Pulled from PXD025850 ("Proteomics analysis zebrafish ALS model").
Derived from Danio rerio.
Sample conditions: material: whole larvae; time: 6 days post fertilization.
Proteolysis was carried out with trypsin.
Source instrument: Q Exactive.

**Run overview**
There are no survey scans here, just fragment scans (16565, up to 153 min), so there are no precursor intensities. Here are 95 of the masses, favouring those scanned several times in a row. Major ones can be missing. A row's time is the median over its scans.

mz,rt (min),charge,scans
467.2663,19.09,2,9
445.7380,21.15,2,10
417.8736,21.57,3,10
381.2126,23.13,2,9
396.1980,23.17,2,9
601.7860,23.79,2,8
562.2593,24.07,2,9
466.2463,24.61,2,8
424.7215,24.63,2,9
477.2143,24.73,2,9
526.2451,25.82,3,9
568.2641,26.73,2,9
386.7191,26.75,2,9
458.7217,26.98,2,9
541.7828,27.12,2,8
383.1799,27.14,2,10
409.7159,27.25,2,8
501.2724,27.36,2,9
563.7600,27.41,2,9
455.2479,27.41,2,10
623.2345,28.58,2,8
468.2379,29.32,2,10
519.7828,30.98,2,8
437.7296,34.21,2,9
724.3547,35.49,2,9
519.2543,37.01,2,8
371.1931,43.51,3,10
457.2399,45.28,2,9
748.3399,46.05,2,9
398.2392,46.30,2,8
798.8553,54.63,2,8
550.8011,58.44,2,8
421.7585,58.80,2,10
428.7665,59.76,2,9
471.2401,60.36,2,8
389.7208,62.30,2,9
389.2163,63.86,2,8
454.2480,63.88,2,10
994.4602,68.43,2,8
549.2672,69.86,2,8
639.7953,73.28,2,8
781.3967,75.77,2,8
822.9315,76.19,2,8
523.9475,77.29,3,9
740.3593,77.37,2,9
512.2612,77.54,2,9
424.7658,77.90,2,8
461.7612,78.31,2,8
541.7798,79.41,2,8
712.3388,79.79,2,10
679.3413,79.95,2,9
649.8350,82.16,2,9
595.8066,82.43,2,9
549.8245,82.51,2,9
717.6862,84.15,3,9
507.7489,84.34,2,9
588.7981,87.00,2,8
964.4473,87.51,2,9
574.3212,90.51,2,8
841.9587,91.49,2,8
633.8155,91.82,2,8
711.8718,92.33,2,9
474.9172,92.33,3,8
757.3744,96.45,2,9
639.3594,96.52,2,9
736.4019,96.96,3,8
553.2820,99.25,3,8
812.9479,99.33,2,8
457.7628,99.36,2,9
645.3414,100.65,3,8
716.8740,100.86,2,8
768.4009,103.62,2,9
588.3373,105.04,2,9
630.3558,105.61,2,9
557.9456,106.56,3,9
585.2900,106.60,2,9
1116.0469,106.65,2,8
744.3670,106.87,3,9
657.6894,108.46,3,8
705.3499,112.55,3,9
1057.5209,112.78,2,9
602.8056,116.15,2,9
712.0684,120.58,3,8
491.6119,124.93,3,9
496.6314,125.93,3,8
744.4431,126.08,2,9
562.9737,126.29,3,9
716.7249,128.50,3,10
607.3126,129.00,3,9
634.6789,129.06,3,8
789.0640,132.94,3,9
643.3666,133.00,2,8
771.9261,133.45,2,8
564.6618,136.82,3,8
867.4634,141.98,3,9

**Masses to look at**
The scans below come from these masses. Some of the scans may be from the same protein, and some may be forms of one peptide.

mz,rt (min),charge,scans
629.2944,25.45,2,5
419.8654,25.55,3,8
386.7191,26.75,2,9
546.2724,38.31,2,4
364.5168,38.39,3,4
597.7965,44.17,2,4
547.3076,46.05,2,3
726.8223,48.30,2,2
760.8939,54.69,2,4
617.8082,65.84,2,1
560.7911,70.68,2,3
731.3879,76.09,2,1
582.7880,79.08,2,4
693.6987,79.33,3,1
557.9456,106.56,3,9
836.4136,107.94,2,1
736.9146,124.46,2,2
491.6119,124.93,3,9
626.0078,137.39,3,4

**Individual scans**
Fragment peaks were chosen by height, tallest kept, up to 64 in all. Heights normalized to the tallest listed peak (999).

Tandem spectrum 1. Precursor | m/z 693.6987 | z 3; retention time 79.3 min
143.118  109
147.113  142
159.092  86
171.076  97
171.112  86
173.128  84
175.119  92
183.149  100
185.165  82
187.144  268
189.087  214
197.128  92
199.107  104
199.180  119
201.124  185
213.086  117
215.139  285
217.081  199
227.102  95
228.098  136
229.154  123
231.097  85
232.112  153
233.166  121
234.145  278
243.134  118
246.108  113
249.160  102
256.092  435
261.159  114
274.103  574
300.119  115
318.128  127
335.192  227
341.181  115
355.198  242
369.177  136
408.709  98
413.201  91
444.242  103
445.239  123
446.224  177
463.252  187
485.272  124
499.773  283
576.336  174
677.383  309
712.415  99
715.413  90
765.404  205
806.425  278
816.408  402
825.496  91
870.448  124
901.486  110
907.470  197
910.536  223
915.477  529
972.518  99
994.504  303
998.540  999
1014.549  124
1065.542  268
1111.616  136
Top candidate: SETLKQEVVASTETLQTSK [0.99]
From: Si:dkeyp-113d7.4 protein (krt1-19e, Q1JQ08)
Peak annotations:
- y1, 147.113
- y3-H2O++, 159.092
- a2, 189.087
- b2, 217.081
- y2, 234.145
- b3-H2O, 300.119
- b3, 318.128
- y3, 335.192
- b7++, 408.709
- b4-H2O, 413.201
- internal TLQT, 444.242
- y4-H2O, 445.239
- y4-NH3, 446.224
- y4, 463.252
- internal KQEV, 485.272
- y5, 576.336
- y6, 677.383
- y7, 806.425
- b7, 816.408
- y8, 907.470
- b8, 915.477
- y9, 994.504
- b9, 1014.549
- y10, 1065.542

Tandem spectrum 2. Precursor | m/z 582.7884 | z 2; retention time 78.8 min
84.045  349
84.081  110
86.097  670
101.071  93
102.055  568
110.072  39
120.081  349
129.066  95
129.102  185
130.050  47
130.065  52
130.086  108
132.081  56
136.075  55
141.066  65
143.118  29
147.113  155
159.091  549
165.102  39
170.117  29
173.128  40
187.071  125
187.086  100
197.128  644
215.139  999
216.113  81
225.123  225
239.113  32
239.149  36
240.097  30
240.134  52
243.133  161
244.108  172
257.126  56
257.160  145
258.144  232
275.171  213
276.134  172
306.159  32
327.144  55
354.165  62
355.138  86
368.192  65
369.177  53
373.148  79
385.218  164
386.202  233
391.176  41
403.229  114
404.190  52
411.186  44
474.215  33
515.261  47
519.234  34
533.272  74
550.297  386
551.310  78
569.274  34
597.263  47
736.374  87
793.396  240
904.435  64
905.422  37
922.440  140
Top candidate: ELEGWFQQK [0.99]
From: Si:dkeyp-113d7.4 protein (krt1-19e, Q1JQ08)
Peak annotations:
- immonium E-H2O, 84.045
- immonium K-NH3, 84.081
- immonium L/I, 86.097
- immonium Q, 101.071
- a1, 102.055
- immonium F, 120.081
- y1-H2O, 129.102
- y1-NH3, 130.086
- y1, 147.113
- immonium W, 159.091
- internal EG, 187.071
- a2, 215.139
- internal GW-CO, 216.113
- b2-H2O, 225.123
- b2, 243.133
- internal GW, 244.108
- internal QQ, 257.126
- y2-H2O, 257.160
- y2-NH3, 258.144
- y2, 275.171
- internal FQ, 276.134
- b3-H2O, 354.165
- internal EGW-H2O, 355.138
- internal EGW, 373.148
- y3-H2O, 385.218
- y3-NH3, 386.202
- internal GWF, 391.176
- y3, 403.229
- internal FQQ, 404.190
- b4-H2O, 411.186
- internal GWFQ, 519.234
- y4-NH3, 533.272
- y4, 550.297
- b5-H2O, 597.263
- y5, 736.374
- y6, 793.396
- y7-H2O, 904.435
- y7-NH3, 905.422
- y7, 922.440

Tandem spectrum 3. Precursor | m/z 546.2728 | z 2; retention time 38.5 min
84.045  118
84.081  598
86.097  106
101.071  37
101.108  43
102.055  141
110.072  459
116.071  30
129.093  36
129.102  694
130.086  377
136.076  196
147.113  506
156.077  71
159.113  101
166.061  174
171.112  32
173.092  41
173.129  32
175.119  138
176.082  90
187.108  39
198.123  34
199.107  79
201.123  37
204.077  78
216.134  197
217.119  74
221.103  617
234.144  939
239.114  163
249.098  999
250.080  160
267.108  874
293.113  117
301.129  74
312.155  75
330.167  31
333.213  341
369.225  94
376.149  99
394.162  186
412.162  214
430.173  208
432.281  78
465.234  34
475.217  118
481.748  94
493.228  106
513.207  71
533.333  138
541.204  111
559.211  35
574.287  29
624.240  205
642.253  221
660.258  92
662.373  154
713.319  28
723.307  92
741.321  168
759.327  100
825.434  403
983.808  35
Top candidate: EHYETVVSK [0.99]
From: Si:dkeyp-113d7.4 protein (krt1-19e, Q1JQ08)
Peak annotations:
- immonium E-H2O, 84.045
- immonium K-NH3, 84.081
- immonium K, 101.108
- a1, 102.055
- immonium H, 110.072
- y1-H2O, 129.102
- y1-NH3, 130.086
- immonium Y, 136.076
- y1, 147.113
- internal VS-CO, 159.113
- internal TV-CO, 173.129
- internal VS, 187.108
- internal TV, 201.123
- y2-H2O, 216.134
- y2-NH3, 217.119
- y2, 234.144
- a2, 239.114
- b2-H2O, 249.098
- b2, 267.108
- internal YE, 293.113
- internal HY, 301.129
- internal ETV-H2O, 312.155
- internal ETV, 330.167
- y3, 333.213
- internal YET-H2O, 376.149
- internal YET, 394.162
- b3-H2O, 412.162
- b3, 430.173
- y4, 432.281
- y8++, 481.748
- internal YETV, 493.228
- y5, 533.333
- b4-H2O, 541.204
- b4, 559.211
- b5-H2O, 642.253
- b5, 660.258
- y6, 662.373
- b6-H2O, 741.321
- b6, 759.327
- y7, 825.434

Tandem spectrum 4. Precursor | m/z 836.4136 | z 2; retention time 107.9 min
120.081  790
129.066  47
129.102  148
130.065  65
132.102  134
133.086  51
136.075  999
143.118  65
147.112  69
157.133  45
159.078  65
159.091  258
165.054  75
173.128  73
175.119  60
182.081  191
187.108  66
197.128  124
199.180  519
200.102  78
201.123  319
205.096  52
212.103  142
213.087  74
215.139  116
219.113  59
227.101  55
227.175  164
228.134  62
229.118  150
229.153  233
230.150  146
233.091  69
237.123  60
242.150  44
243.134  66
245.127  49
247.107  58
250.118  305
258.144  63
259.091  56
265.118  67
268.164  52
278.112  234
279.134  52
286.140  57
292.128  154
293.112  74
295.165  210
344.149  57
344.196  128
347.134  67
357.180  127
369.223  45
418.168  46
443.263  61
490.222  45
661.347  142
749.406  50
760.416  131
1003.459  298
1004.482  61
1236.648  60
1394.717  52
Top candidate: NYSAFETVVSDLQAK [0.90]
From: Si:dkeyp-113d7.4 protein (krt1-19e, Q1JQ08)
Peak annotations:
- immonium F, 120.081
- y1-H2O, 129.102
- immonium Y, 136.075
- y1, 147.112
- y2-NH3, 201.123
- a2, 250.118
- b2, 278.112
- b3-H2O, 347.134
- b4-H2O, 418.168
- y6, 661.347
- y7, 760.416
- y11, 1236.648
- y13, 1394.717

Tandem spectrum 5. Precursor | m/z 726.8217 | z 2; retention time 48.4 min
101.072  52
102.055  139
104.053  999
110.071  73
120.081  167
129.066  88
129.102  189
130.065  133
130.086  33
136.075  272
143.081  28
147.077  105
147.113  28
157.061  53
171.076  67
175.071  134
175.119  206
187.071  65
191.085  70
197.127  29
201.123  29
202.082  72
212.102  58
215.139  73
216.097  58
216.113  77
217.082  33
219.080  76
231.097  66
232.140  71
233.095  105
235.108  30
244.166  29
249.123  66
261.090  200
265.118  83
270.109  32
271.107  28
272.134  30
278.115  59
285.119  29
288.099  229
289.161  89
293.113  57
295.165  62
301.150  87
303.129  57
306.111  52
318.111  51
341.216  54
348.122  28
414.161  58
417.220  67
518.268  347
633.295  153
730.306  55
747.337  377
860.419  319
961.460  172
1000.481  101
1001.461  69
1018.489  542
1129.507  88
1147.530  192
Top candidate: SSMEGTLNDTQNR [0.99]
From: Si:dkeyp-113d7.4 protein (krt1-19e, Q1JQ08)
Peak annotations:
- immonium Q, 101.072
- immonium E, 102.055
- immonium M, 104.053
- a2, 147.077
- b2-H2O, 157.061
- b2, 175.071
- y1, 175.119
- internal EG, 187.071
- internal SM-CO, 191.085
- internal TL-H2O, 197.127
- internal TL, 215.139
- internal DT, 217.082
- internal SM, 219.080
- internal ME-CO, 233.095
- internal ME, 261.090
- y2-NH3, 272.134
- a3, 278.115
- b3-H2O, 288.099
- y2, 289.161
- b3, 306.111
- internal MEG, 318.111
- internal SME, 348.122
- y3, 417.220
- y4, 518.268
- y5, 633.295
- y6-NH3, 730.306
- y6, 747.337
- y7, 860.419
- y8, 961.460
- y9-H2O, 1000.481
- y9-NH3, 1001.461
- y9, 1018.489
- y10, 1147.530

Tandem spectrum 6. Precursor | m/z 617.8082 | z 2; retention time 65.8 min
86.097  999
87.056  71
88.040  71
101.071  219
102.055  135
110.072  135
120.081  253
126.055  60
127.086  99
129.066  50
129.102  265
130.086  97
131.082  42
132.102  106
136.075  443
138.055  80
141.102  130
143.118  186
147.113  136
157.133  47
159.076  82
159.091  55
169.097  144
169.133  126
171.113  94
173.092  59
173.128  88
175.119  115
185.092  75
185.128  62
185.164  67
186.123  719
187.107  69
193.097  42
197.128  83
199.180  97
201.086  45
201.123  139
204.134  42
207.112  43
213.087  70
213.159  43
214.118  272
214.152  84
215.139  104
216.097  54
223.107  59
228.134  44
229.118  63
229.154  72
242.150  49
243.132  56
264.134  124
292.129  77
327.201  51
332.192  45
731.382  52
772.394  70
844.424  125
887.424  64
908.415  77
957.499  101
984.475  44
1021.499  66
Top candidate: NVLSDLNM[+15.9949]GQK [0.90]
From: Si:dkeyp-113d7.4 protein (krt1-19e, Q1JQ08)
Peak annotations:
- immonium L/I, 86.097
- a1, 87.056
- immonium D, 88.040
- immonium Q, 101.071
- y1-H2O, 129.102
- y1-NH3, 130.086
- y1, 147.113
- a2, 186.123
- b2, 214.118
- b3, 327.201
- y3, 332.192
- y8, 908.415
- y9-CH4SO, 957.499
- y9, 1021.499

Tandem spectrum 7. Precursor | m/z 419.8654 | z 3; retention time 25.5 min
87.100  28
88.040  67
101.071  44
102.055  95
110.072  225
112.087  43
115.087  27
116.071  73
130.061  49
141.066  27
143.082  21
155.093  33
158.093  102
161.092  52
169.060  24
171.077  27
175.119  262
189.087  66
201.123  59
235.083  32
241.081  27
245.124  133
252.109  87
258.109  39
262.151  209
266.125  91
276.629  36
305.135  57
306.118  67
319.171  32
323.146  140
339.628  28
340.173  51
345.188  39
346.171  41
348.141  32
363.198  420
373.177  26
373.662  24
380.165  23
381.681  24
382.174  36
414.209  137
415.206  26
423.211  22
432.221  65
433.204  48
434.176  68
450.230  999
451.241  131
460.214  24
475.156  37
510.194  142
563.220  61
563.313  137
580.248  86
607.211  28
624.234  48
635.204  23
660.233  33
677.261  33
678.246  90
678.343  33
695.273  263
Top candidate: ANHQEDLSTSR [0.99]
From: Si:dkeyp-113d7.4 protein (krt1-19e, Q1JQ08)
Peak annotations:
- immonium D, 88.040
- immonium Q, 101.071
- immonium E, 102.055
- immonium H, 110.072
- immonium R-NH3, 112.087
- a2, 158.093
- internal ST-CO, 161.092
- b2-NH3, 169.060
- internal ST-H2O, 171.077
- y1, 175.119
- internal ST, 189.087
- internal LS, 201.123
- y2-NH3, 245.124
- internal NH, 252.109
- internal QE, 258.109
- y2, 262.151
- internal HQ, 266.125
- b3-H2O, 305.135
- b3-NH3, 306.118
- b3, 323.146
- b6-NH3++, 339.628
- y3-H2O, 345.188
- y3-NH3, 346.171
- b6++, 348.141
- y3, 363.198
- internal NHQ, 380.165
- y4-H2O, 432.221
- y4-NH3, 433.204
- b4-NH3, 434.176
- y4, 450.230
- internal HQED, 510.194
- b5-NH3, 563.220
- y5, 563.313
- b5, 580.248
- b6-H2O, 677.261
- b6-NH3, 678.246
- y6, 678.343
- b6, 695.273

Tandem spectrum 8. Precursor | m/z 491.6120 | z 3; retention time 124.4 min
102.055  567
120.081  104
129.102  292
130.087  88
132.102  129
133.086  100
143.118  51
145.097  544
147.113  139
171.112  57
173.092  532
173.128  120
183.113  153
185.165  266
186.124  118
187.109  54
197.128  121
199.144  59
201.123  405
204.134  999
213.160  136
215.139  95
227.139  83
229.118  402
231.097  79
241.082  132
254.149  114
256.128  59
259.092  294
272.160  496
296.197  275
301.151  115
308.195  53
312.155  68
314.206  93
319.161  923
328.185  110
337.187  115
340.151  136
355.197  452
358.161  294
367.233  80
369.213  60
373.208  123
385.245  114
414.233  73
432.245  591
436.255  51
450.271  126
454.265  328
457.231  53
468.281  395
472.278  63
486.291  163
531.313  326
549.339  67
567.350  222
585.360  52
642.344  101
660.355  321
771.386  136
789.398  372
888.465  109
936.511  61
Top candidate: TAVITVVEEVIDGK [0.99]
From: Si:dkeyp-113d7.4 protein (krt1-19e, Q1JQ08)
Peak annotations:
- immonium E, 102.055
- y1-H2O, 129.102
- y1-NH3, 130.087
- internal AV-CO, 143.118
- a2, 145.097
- y1, 147.113
- internal AV, 171.112
- b2, 173.092
- internal TV-CO, 173.128
- internal TV-H2O, 183.113
- internal VI-CO, 185.165
- y2-H2O, 186.124
- y2-NH3, 187.109
- internal IT-H2O, 197.128
- internal VV, 199.144
- internal TV, 201.123
- y2, 204.134
- internal VI, 213.160
- internal IT, 215.139
- internal VE, 229.118
- internal EE-CO, 231.097
- internal EE-H2O, 241.082
- b3-H2O, 254.149
- internal EE, 259.092
- b3, 272.160
- internal VIT-H2O, 296.197
- y3-H2O, 301.151
- internal VIT, 314.206
- y3, 319.161
- internal VVE, 328.185
- internal VEE-H2O, 340.151
- internal VEE, 358.161
- b4-H2O, 367.233
- b4, 385.245
- y4-H2O, 414.233
- y4, 432.245
- internal VVEE, 457.231
- b5-H2O, 468.281
- b5, 486.291
- y5, 531.313
- b6-H2O, 567.350
- b6, 585.360
- y6-H2O, 642.344
- y6, 660.355
- y7-H2O, 771.386
- y7, 789.398
- y8, 888.465

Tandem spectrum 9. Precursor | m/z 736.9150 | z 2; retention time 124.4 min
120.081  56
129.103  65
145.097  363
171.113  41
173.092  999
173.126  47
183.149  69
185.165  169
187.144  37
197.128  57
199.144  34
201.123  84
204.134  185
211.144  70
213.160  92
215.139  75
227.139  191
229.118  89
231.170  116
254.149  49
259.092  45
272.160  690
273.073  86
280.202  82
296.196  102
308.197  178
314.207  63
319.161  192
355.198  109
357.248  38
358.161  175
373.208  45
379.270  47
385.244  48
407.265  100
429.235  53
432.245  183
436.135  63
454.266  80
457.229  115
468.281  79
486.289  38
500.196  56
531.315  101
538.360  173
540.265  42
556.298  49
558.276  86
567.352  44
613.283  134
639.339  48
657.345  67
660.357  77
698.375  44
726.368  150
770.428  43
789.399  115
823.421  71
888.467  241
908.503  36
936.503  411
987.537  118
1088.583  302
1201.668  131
Same neutral mass as scan 8, at another charge and at about the same time. Shared peaks include scan 8's b5, y2, y3, y4, y5, y6, y7 and y8.
Top candidate: TAVITVVEEVIDGK [0.99]
From: Si:dkeyp-113d7.4 protein (krt1-19e, Q1JQ08)
Peak annotations:
- y1-H2O, 129.103
- a2, 145.097
- internal AV, 171.113
- b2, 173.092
- internal VI-CO, 185.165
- internal IT-CO, 187.144
- internal IT-H2O, 197.128
- internal VV, 199.144
- internal TV, 201.123
- y2, 204.134
- internal VI, 213.160
- internal IT, 215.139
- internal VE, 229.118
- b3-H2O, 254.149
- internal EE, 259.092
- b3, 272.160
- internal VIT-H2O, 296.196
- internal VIT, 314.207
- y3, 319.161
- a4, 357.248
- internal VEE, 358.161
- b4, 385.244
- internal TVVE, 429.235
- y4, 432.245
- internal VVEE, 457.229
- b5-H2O, 468.281
- b5, 486.289
- y5, 531.315
- b6-H2O, 567.352
- y6, 660.357
- y7, 789.399
- y8, 888.467
- y9, 987.537
- y10, 1088.583
- y11, 1201.668

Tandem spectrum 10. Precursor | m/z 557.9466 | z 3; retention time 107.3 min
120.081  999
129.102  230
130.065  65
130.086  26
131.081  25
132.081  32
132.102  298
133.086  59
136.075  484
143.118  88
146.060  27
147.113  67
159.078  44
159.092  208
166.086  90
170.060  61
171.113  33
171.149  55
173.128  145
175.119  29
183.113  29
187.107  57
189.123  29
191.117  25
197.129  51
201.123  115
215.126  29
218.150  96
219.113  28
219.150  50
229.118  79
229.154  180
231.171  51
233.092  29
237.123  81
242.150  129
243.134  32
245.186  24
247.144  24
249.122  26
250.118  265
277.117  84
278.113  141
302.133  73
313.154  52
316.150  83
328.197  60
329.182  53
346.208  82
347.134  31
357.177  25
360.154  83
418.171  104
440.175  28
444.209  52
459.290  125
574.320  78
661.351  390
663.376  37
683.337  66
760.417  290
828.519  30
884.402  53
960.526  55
Same neutral mass as scan 4, in a different charge state. The peaks in common include scan 4's b2, y1, y6 and y7.
Top candidate: NYSAFETVVSDLQAK [0.99]
From: Si:dkeyp-113d7.4 protein (krt1-19e, Q1JQ08)
Peak annotations:
- immonium F, 120.081
- y1-H2O, 129.102
- y1-NH3, 130.086
- internal SA-CO, 131.081
- immonium Y, 136.075
- y1, 147.113
- internal SA, 159.078
- internal VS, 187.107
- internal AF-CO, 191.117
- y2-NH3, 201.123
- y2, 218.150
- internal AF, 219.113
- internal DL, 229.118
- internal LQ, 242.150
- internal FE-CO, 249.122
- a2, 250.118
- internal FE, 277.117
- b2, 278.113
- internal VSD, 302.133
- internal SDL, 316.150
- y3-H2O, 328.197
- y3-NH3, 329.182
- y3, 346.208
- b3-H2O, 347.134
- internal DLQ, 357.177
- b4-H2O, 418.171
- internal SDLQ, 444.209
- y4, 459.290
- y5, 574.320
- y6, 661.351
- y7, 760.417
- y9, 960.526

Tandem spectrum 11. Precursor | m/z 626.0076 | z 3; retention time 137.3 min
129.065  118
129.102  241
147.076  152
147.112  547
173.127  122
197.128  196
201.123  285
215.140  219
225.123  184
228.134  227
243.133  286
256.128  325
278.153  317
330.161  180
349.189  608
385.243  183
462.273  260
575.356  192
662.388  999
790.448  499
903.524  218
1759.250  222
Top candidate: SSVQSLEIELQSLLAMK [0.99]
From: Si:dkeyp-113d7.4 protein (krt1-19e, Q1JQ08)
Peak annotations:
- y1-H2O, 129.102
- a2, 147.076
- y1, 147.112
- internal SL-CO, 173.127
- internal SL, 201.123
- internal LE-CO, 215.140
- internal LE-H2O, 225.123
- internal VQ, 228.134
- internal LE, 243.133
- b3-H2O, 256.128
- y2, 278.153
- y3, 349.189
- internal SLLA, 385.243
- y4, 462.273
- y5, 575.356
- y6, 662.388
- y7, 790.448
- y8, 903.524

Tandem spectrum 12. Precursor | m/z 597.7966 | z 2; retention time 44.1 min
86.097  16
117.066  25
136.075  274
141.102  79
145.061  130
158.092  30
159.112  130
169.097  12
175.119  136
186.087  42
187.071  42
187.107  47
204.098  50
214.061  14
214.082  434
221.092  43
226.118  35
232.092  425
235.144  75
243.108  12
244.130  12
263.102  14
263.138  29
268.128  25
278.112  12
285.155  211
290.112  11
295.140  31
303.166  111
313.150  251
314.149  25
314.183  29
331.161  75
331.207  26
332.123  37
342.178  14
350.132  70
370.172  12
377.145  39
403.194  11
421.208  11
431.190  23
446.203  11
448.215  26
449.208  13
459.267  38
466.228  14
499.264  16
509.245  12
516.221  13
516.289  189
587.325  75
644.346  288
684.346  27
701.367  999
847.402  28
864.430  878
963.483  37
Top candidate: SGSVYGGAGGAGVR [0.99]
From: Si:dkeyp-113d7.4 protein (krt1-19e, Q1JQ08)
Peak annotations:
- a2, 117.066
- immonium Y, 136.075
- b2, 145.061
- y1-NH3, 158.092
- internal SV-CO, 159.112
- internal SV-H2O, 169.097
- y1, 175.119
- internal GGA, 186.087
- internal SV, 187.107
- a3, 204.098
- b3-H2O, 214.082
- internal YG, 221.092
- internal GSV-H2O, 226.118
- b3, 232.092
- internal VY-CO, 235.144
- internal GGAG, 243.108
- internal GSV, 244.130
- internal VY, 263.138
- internal YGG, 278.112
- internal GAGV, 285.155
- a4, 303.166
- b4-H2O, 313.150
- y3-NH3, 314.183
- b4, 331.161
- y3, 331.207
- y5, 459.267
- y6-NH3, 499.264
- y6, 516.289
- y7, 587.325
- y8, 644.346
- y9-NH3, 684.346
- y9, 701.367
- y10-NH3, 847.402
- y10, 864.430

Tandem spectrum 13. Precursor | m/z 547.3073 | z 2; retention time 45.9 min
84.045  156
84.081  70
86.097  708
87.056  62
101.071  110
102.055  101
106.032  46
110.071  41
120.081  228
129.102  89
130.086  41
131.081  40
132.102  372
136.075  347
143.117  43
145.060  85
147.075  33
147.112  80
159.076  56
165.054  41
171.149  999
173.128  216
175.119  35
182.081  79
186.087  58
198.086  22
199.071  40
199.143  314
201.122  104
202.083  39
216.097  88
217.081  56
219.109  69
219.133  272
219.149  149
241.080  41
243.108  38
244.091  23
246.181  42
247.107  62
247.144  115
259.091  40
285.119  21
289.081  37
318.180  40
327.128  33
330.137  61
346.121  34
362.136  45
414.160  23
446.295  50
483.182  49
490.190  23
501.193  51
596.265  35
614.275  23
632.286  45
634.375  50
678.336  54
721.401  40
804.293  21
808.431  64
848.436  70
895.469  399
Top candidate: VVSSSSTSLVK [0.99]
From: Si:dkeyp-113d7.4 protein (krt1-19e, Q1JQ08)
Peak annotations:
- immonium K-NH3, 84.081
- immonium L/I, 86.097
- y1-H2O, 129.102
- y1-NH3, 130.086
- y1, 147.112
- a2, 171.149
- internal SL-CO, 173.128
- b2, 199.143
- internal SL, 201.122
- y2, 246.181
- y4, 446.295
- y6, 634.375
- y7, 721.401
- y8, 808.431
- b9, 848.436
- y9, 895.469

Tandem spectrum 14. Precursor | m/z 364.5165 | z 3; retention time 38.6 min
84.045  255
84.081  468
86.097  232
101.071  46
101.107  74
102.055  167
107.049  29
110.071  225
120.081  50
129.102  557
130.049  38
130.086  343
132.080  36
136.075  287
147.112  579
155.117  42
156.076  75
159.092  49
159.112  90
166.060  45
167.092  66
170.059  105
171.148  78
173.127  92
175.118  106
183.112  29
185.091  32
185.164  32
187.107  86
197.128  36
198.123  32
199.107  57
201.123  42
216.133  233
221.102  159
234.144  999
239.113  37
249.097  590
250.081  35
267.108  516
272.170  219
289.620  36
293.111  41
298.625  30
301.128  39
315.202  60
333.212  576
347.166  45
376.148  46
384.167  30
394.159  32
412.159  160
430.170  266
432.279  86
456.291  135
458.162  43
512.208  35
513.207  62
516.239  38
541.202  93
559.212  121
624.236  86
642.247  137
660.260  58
The same neutral mass as scan 3, in a different charge state and at about the same time. Shared peaks include scan 3's b2, b3, b4, b5, y1, y2, y3 and y4.
Top candidate: EHYETVVSK [0.99]
From: Si:dkeyp-113d7.4 protein (krt1-19e, Q1JQ08)
Peak annotations:
- immonium E-H2O, 84.045
- immonium K-NH3, 84.081
- immonium K, 101.107
- a1, 102.055
- immonium H, 110.071
- y1-H2O, 129.102
- y1-NH3, 130.086
- immonium Y, 136.075
- y1, 147.112
- internal VS-CO, 159.112
- internal TV-CO, 173.127
- internal TV-H2O, 183.112
- internal VS, 187.107
- internal TV, 201.123
- y2-H2O, 216.133
- y2, 234.144
- a2, 239.113
- b2-H2O, 249.097
- b2, 267.108
- internal YE, 293.111
- internal HY, 301.128
- y3-H2O, 315.202
- y3, 333.212
- internal YET-H2O, 376.148
- internal YET, 394.159
- b3-H2O, 412.159
- b3, 430.170
- y4, 432.279
- b4-H2O, 541.202
- b4, 559.212
- b5-H2O, 642.247
- b5, 660.260

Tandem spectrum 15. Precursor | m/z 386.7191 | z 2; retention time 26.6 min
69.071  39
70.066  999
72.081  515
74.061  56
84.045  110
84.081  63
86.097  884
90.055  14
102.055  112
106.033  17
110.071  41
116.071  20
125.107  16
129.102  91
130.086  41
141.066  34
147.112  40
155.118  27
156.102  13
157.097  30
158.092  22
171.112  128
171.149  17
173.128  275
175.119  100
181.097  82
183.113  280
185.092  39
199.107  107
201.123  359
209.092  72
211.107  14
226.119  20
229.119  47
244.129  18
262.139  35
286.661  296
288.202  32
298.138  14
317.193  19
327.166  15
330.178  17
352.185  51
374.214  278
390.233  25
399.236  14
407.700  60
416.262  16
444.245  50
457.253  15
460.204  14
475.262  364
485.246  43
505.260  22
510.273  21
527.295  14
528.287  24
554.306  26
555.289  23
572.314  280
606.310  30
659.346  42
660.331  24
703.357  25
Top candidate: ISPTGAAR [0.99]
From: Si:dkeyp-113d7.4 protein (krt1-19e, Q1JQ08)
Peak annotations:
- immonium P, 70.066
- immonium T, 74.061
- immonium L/I, 86.097
- internal SP-CO, 157.097
- y1-NH3, 158.092
- internal PT-CO, 171.112
- a2, 173.128
- y1, 175.119
- internal PT-H2O, 181.097
- b2-H2O, 183.113
- internal SP, 185.092
- internal PT, 199.107
- b2, 201.123
- y6++, 286.661
- y3, 317.193
- internal PTGA, 327.166
- y7++, 330.178
- y4, 374.214
- y5-H2O, 457.253
- y5, 475.262
- y6-H2O, 554.306
- y6-NH3, 555.289
- y6, 572.314
- y7, 659.346

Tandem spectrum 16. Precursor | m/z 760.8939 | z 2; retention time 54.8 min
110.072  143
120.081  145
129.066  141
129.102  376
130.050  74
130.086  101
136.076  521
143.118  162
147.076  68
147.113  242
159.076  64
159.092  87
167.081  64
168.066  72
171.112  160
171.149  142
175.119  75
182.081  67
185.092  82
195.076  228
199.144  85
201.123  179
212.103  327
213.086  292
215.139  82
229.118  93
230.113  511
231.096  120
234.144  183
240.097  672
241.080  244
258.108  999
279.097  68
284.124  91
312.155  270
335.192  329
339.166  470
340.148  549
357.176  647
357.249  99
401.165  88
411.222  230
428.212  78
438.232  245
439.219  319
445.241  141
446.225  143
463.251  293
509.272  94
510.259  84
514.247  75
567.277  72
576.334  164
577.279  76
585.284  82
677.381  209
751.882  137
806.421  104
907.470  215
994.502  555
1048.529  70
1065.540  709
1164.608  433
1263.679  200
Against scan 1, this peptide measures about 558.30 Da lighter. Shared peaks include that scan's y3, y4, y5, y6, y7, y8, y9 and y10. Shifted by that mass: that scan's b7 to 258.108 (b2 here), b8 to 357.176 (b3 here).
Top candidate: QEVVASTETLQTSK [0.99]
From: Si:dkeyp-113d7.4 protein (krt1-19e, Q1JQ08)
Peak annotations:
- y1-H2O, 129.102
- y1-NH3, 130.086
- internal VA-CO, 143.118
- y1, 147.113
- internal AS, 159.076
- internal VA, 171.112
- internal VV-CO, 171.149
- internal VV, 199.144
- internal EV-CO, 201.123
- internal TE-H2O, 213.086
- internal TL, 215.139
- internal EV, 229.118
- a2, 230.113
- internal TE, 231.096
- y2, 234.144
- b2-H2O, 240.097
- b2-NH3, 241.080
- b2, 258.108
- y3, 335.192
- b3-H2O, 339.166
- b3-NH3, 340.148
- b3, 357.176
- b4-H2O, 438.232
- b4-NH3, 439.219
- y4-H2O, 445.241
- y4-NH3, 446.225
- y4, 463.251
- b5-H2O, 509.272
- b5-NH3, 510.259
- y5, 576.334
- y6, 677.381
- p-H2O++, 751.882
- y7, 806.421
- y8, 907.470
- y9, 994.502
- y10, 1065.540
- y11, 1164.608
- y12, 1263.679

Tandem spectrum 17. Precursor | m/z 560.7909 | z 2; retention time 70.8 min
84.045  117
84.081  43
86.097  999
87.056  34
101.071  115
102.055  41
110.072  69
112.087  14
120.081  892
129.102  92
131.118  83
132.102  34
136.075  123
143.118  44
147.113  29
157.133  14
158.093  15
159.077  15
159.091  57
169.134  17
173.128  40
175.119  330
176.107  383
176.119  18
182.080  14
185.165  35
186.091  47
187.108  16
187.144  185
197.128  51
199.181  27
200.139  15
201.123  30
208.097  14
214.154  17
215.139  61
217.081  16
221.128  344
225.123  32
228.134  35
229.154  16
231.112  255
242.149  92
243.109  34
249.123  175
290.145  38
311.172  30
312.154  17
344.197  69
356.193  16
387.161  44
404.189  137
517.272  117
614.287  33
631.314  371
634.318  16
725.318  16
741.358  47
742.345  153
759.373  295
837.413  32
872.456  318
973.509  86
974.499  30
Top candidate: FTLQNLNDR [0.99]
From: Si:dkeyp-113d7.4 protein (krt1-19e, Q1JQ08)
Peak annotations:
- immonium Q-NH3, 84.045
- immonium L/I, 86.097
- immonium N, 87.056
- immonium Q, 101.071
- immonium R-NH3, 112.087
- immonium F, 120.081
- y1-NH3, 158.093
- y1, 175.119
- internal TL-CO, 187.144
- internal TL-H2O, 197.128
- internal NL-CO, 200.139
- internal LQ-CO, 214.154
- internal TL, 215.139
- a2, 221.128
- internal NL, 228.134
- b2-H2O, 231.112
- internal LQ, 242.149
- internal QN, 243.109
- b2, 249.123
- y2, 290.145
- b3-H2O, 344.197
- internal LQN, 356.193
- y3-NH3, 387.161
- y3, 404.189
- y4, 517.272
- y5-NH3, 614.287
- y5, 631.314
- y6-H2O, 741.358
- y6-NH3, 742.345
- y6, 759.373
- y7, 872.456
- y8, 973.509

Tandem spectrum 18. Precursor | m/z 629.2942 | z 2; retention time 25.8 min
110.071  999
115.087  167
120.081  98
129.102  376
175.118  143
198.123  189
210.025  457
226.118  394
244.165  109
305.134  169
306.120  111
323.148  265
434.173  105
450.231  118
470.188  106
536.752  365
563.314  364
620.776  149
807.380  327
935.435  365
The same neutral mass as scan 7, at another charge and at about the same time. Recurring here: that scan's b3, y1, y4 and y5.
Top candidate: ANHQEDLSTSR [0.99]
From: Si:dkeyp-113d7.4 protein (krt1-19e, Q1JQ08)
Peak annotations:
- immonium H, 110.071
- y1, 175.118
- b3-H2O, 305.134
- b3-NH3, 306.120
- b3, 323.148
- b4-NH3, 434.173
- y4, 450.231
- y9++, 536.752
- y5, 563.314
- p-NH3++, 620.776
- y7, 807.380
- y8, 935.435

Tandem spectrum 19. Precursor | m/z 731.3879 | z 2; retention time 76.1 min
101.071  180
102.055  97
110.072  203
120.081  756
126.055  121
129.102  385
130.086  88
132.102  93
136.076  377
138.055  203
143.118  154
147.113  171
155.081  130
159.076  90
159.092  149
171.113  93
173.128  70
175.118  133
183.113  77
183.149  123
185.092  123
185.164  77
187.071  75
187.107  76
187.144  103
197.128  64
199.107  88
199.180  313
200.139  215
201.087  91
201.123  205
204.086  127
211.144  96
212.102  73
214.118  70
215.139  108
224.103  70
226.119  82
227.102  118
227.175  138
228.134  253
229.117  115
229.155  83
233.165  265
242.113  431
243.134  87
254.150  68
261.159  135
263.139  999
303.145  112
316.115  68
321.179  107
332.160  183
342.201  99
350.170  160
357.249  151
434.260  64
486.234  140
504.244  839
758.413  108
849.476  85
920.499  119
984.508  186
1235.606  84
Top candidate: LLDAEASGSLAISSK [0.90]
From: Si:dkeyp-113d7.4 protein (krt1-19e, Q1JQ08)
Peak annotations:
- immonium E, 102.055
- y1-H2O, 129.102
- y1-NH3, 130.086
- y1, 147.113
- a2, 199.180
- b2, 227.175
- y3, 321.179
- b3, 342.201
- y4, 434.260
- y9, 849.476
- y10, 920.499
- y13, 1235.606

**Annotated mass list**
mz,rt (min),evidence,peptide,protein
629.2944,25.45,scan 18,ANHQEDLSTSR,krt1-19e
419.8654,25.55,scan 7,ANHQEDLSTSR,krt1-19e
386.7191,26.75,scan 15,ISPTGAAR,krt1-19e
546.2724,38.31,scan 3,EHYETVVSK,krt1-19e
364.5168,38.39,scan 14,EHYETVVSK,krt1-19e
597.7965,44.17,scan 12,SGSVYGGAGGAGVR,krt1-19e
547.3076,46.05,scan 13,VVSSSSTSLVK,krt1-19e
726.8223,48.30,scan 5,SSMEGTLNDTQNR,krt1-19e
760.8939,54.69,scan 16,QEVVASTETLQTSK,krt1-19e
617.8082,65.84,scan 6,NVLSDLNM[+15.9949]GQK,krt1-19e
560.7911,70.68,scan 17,FTLQNLNDR,krt1-19e
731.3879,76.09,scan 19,LLDAEASGSLAISSK,krt1-19e
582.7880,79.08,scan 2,ELEGWFQQK,krt1-19e
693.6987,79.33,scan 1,SETLKQEVVASTETLQTSK,krt1-19e
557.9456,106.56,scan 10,NYSAFETVVSDLQAK,krt1-19e
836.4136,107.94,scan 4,NYSAFETVVSDLQAK,krt1-19e
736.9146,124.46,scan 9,TAVITVVEEVIDGK,krt1-19e
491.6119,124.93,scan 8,TAVITVVEEVIDGK,krt1-19e
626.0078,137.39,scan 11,SSVQSLEIELQSLLAMK,krt1-19e

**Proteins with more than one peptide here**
- Scans 1, 2, 3, 4, 5, 6, 7, 8, 9, 10, 11, 12, 13, 14, 15, 16, 17, 18 and 19: 15 peptides of Si:dkeyp-113d7.4 protein (krt1-19e, Q1JQ08). These scans cover residues 52-65, 131-139, 169-191, 239-249, 267-277, 305-313, 317-344, 352-381, 434-448 and 464-488 of its 488 residues.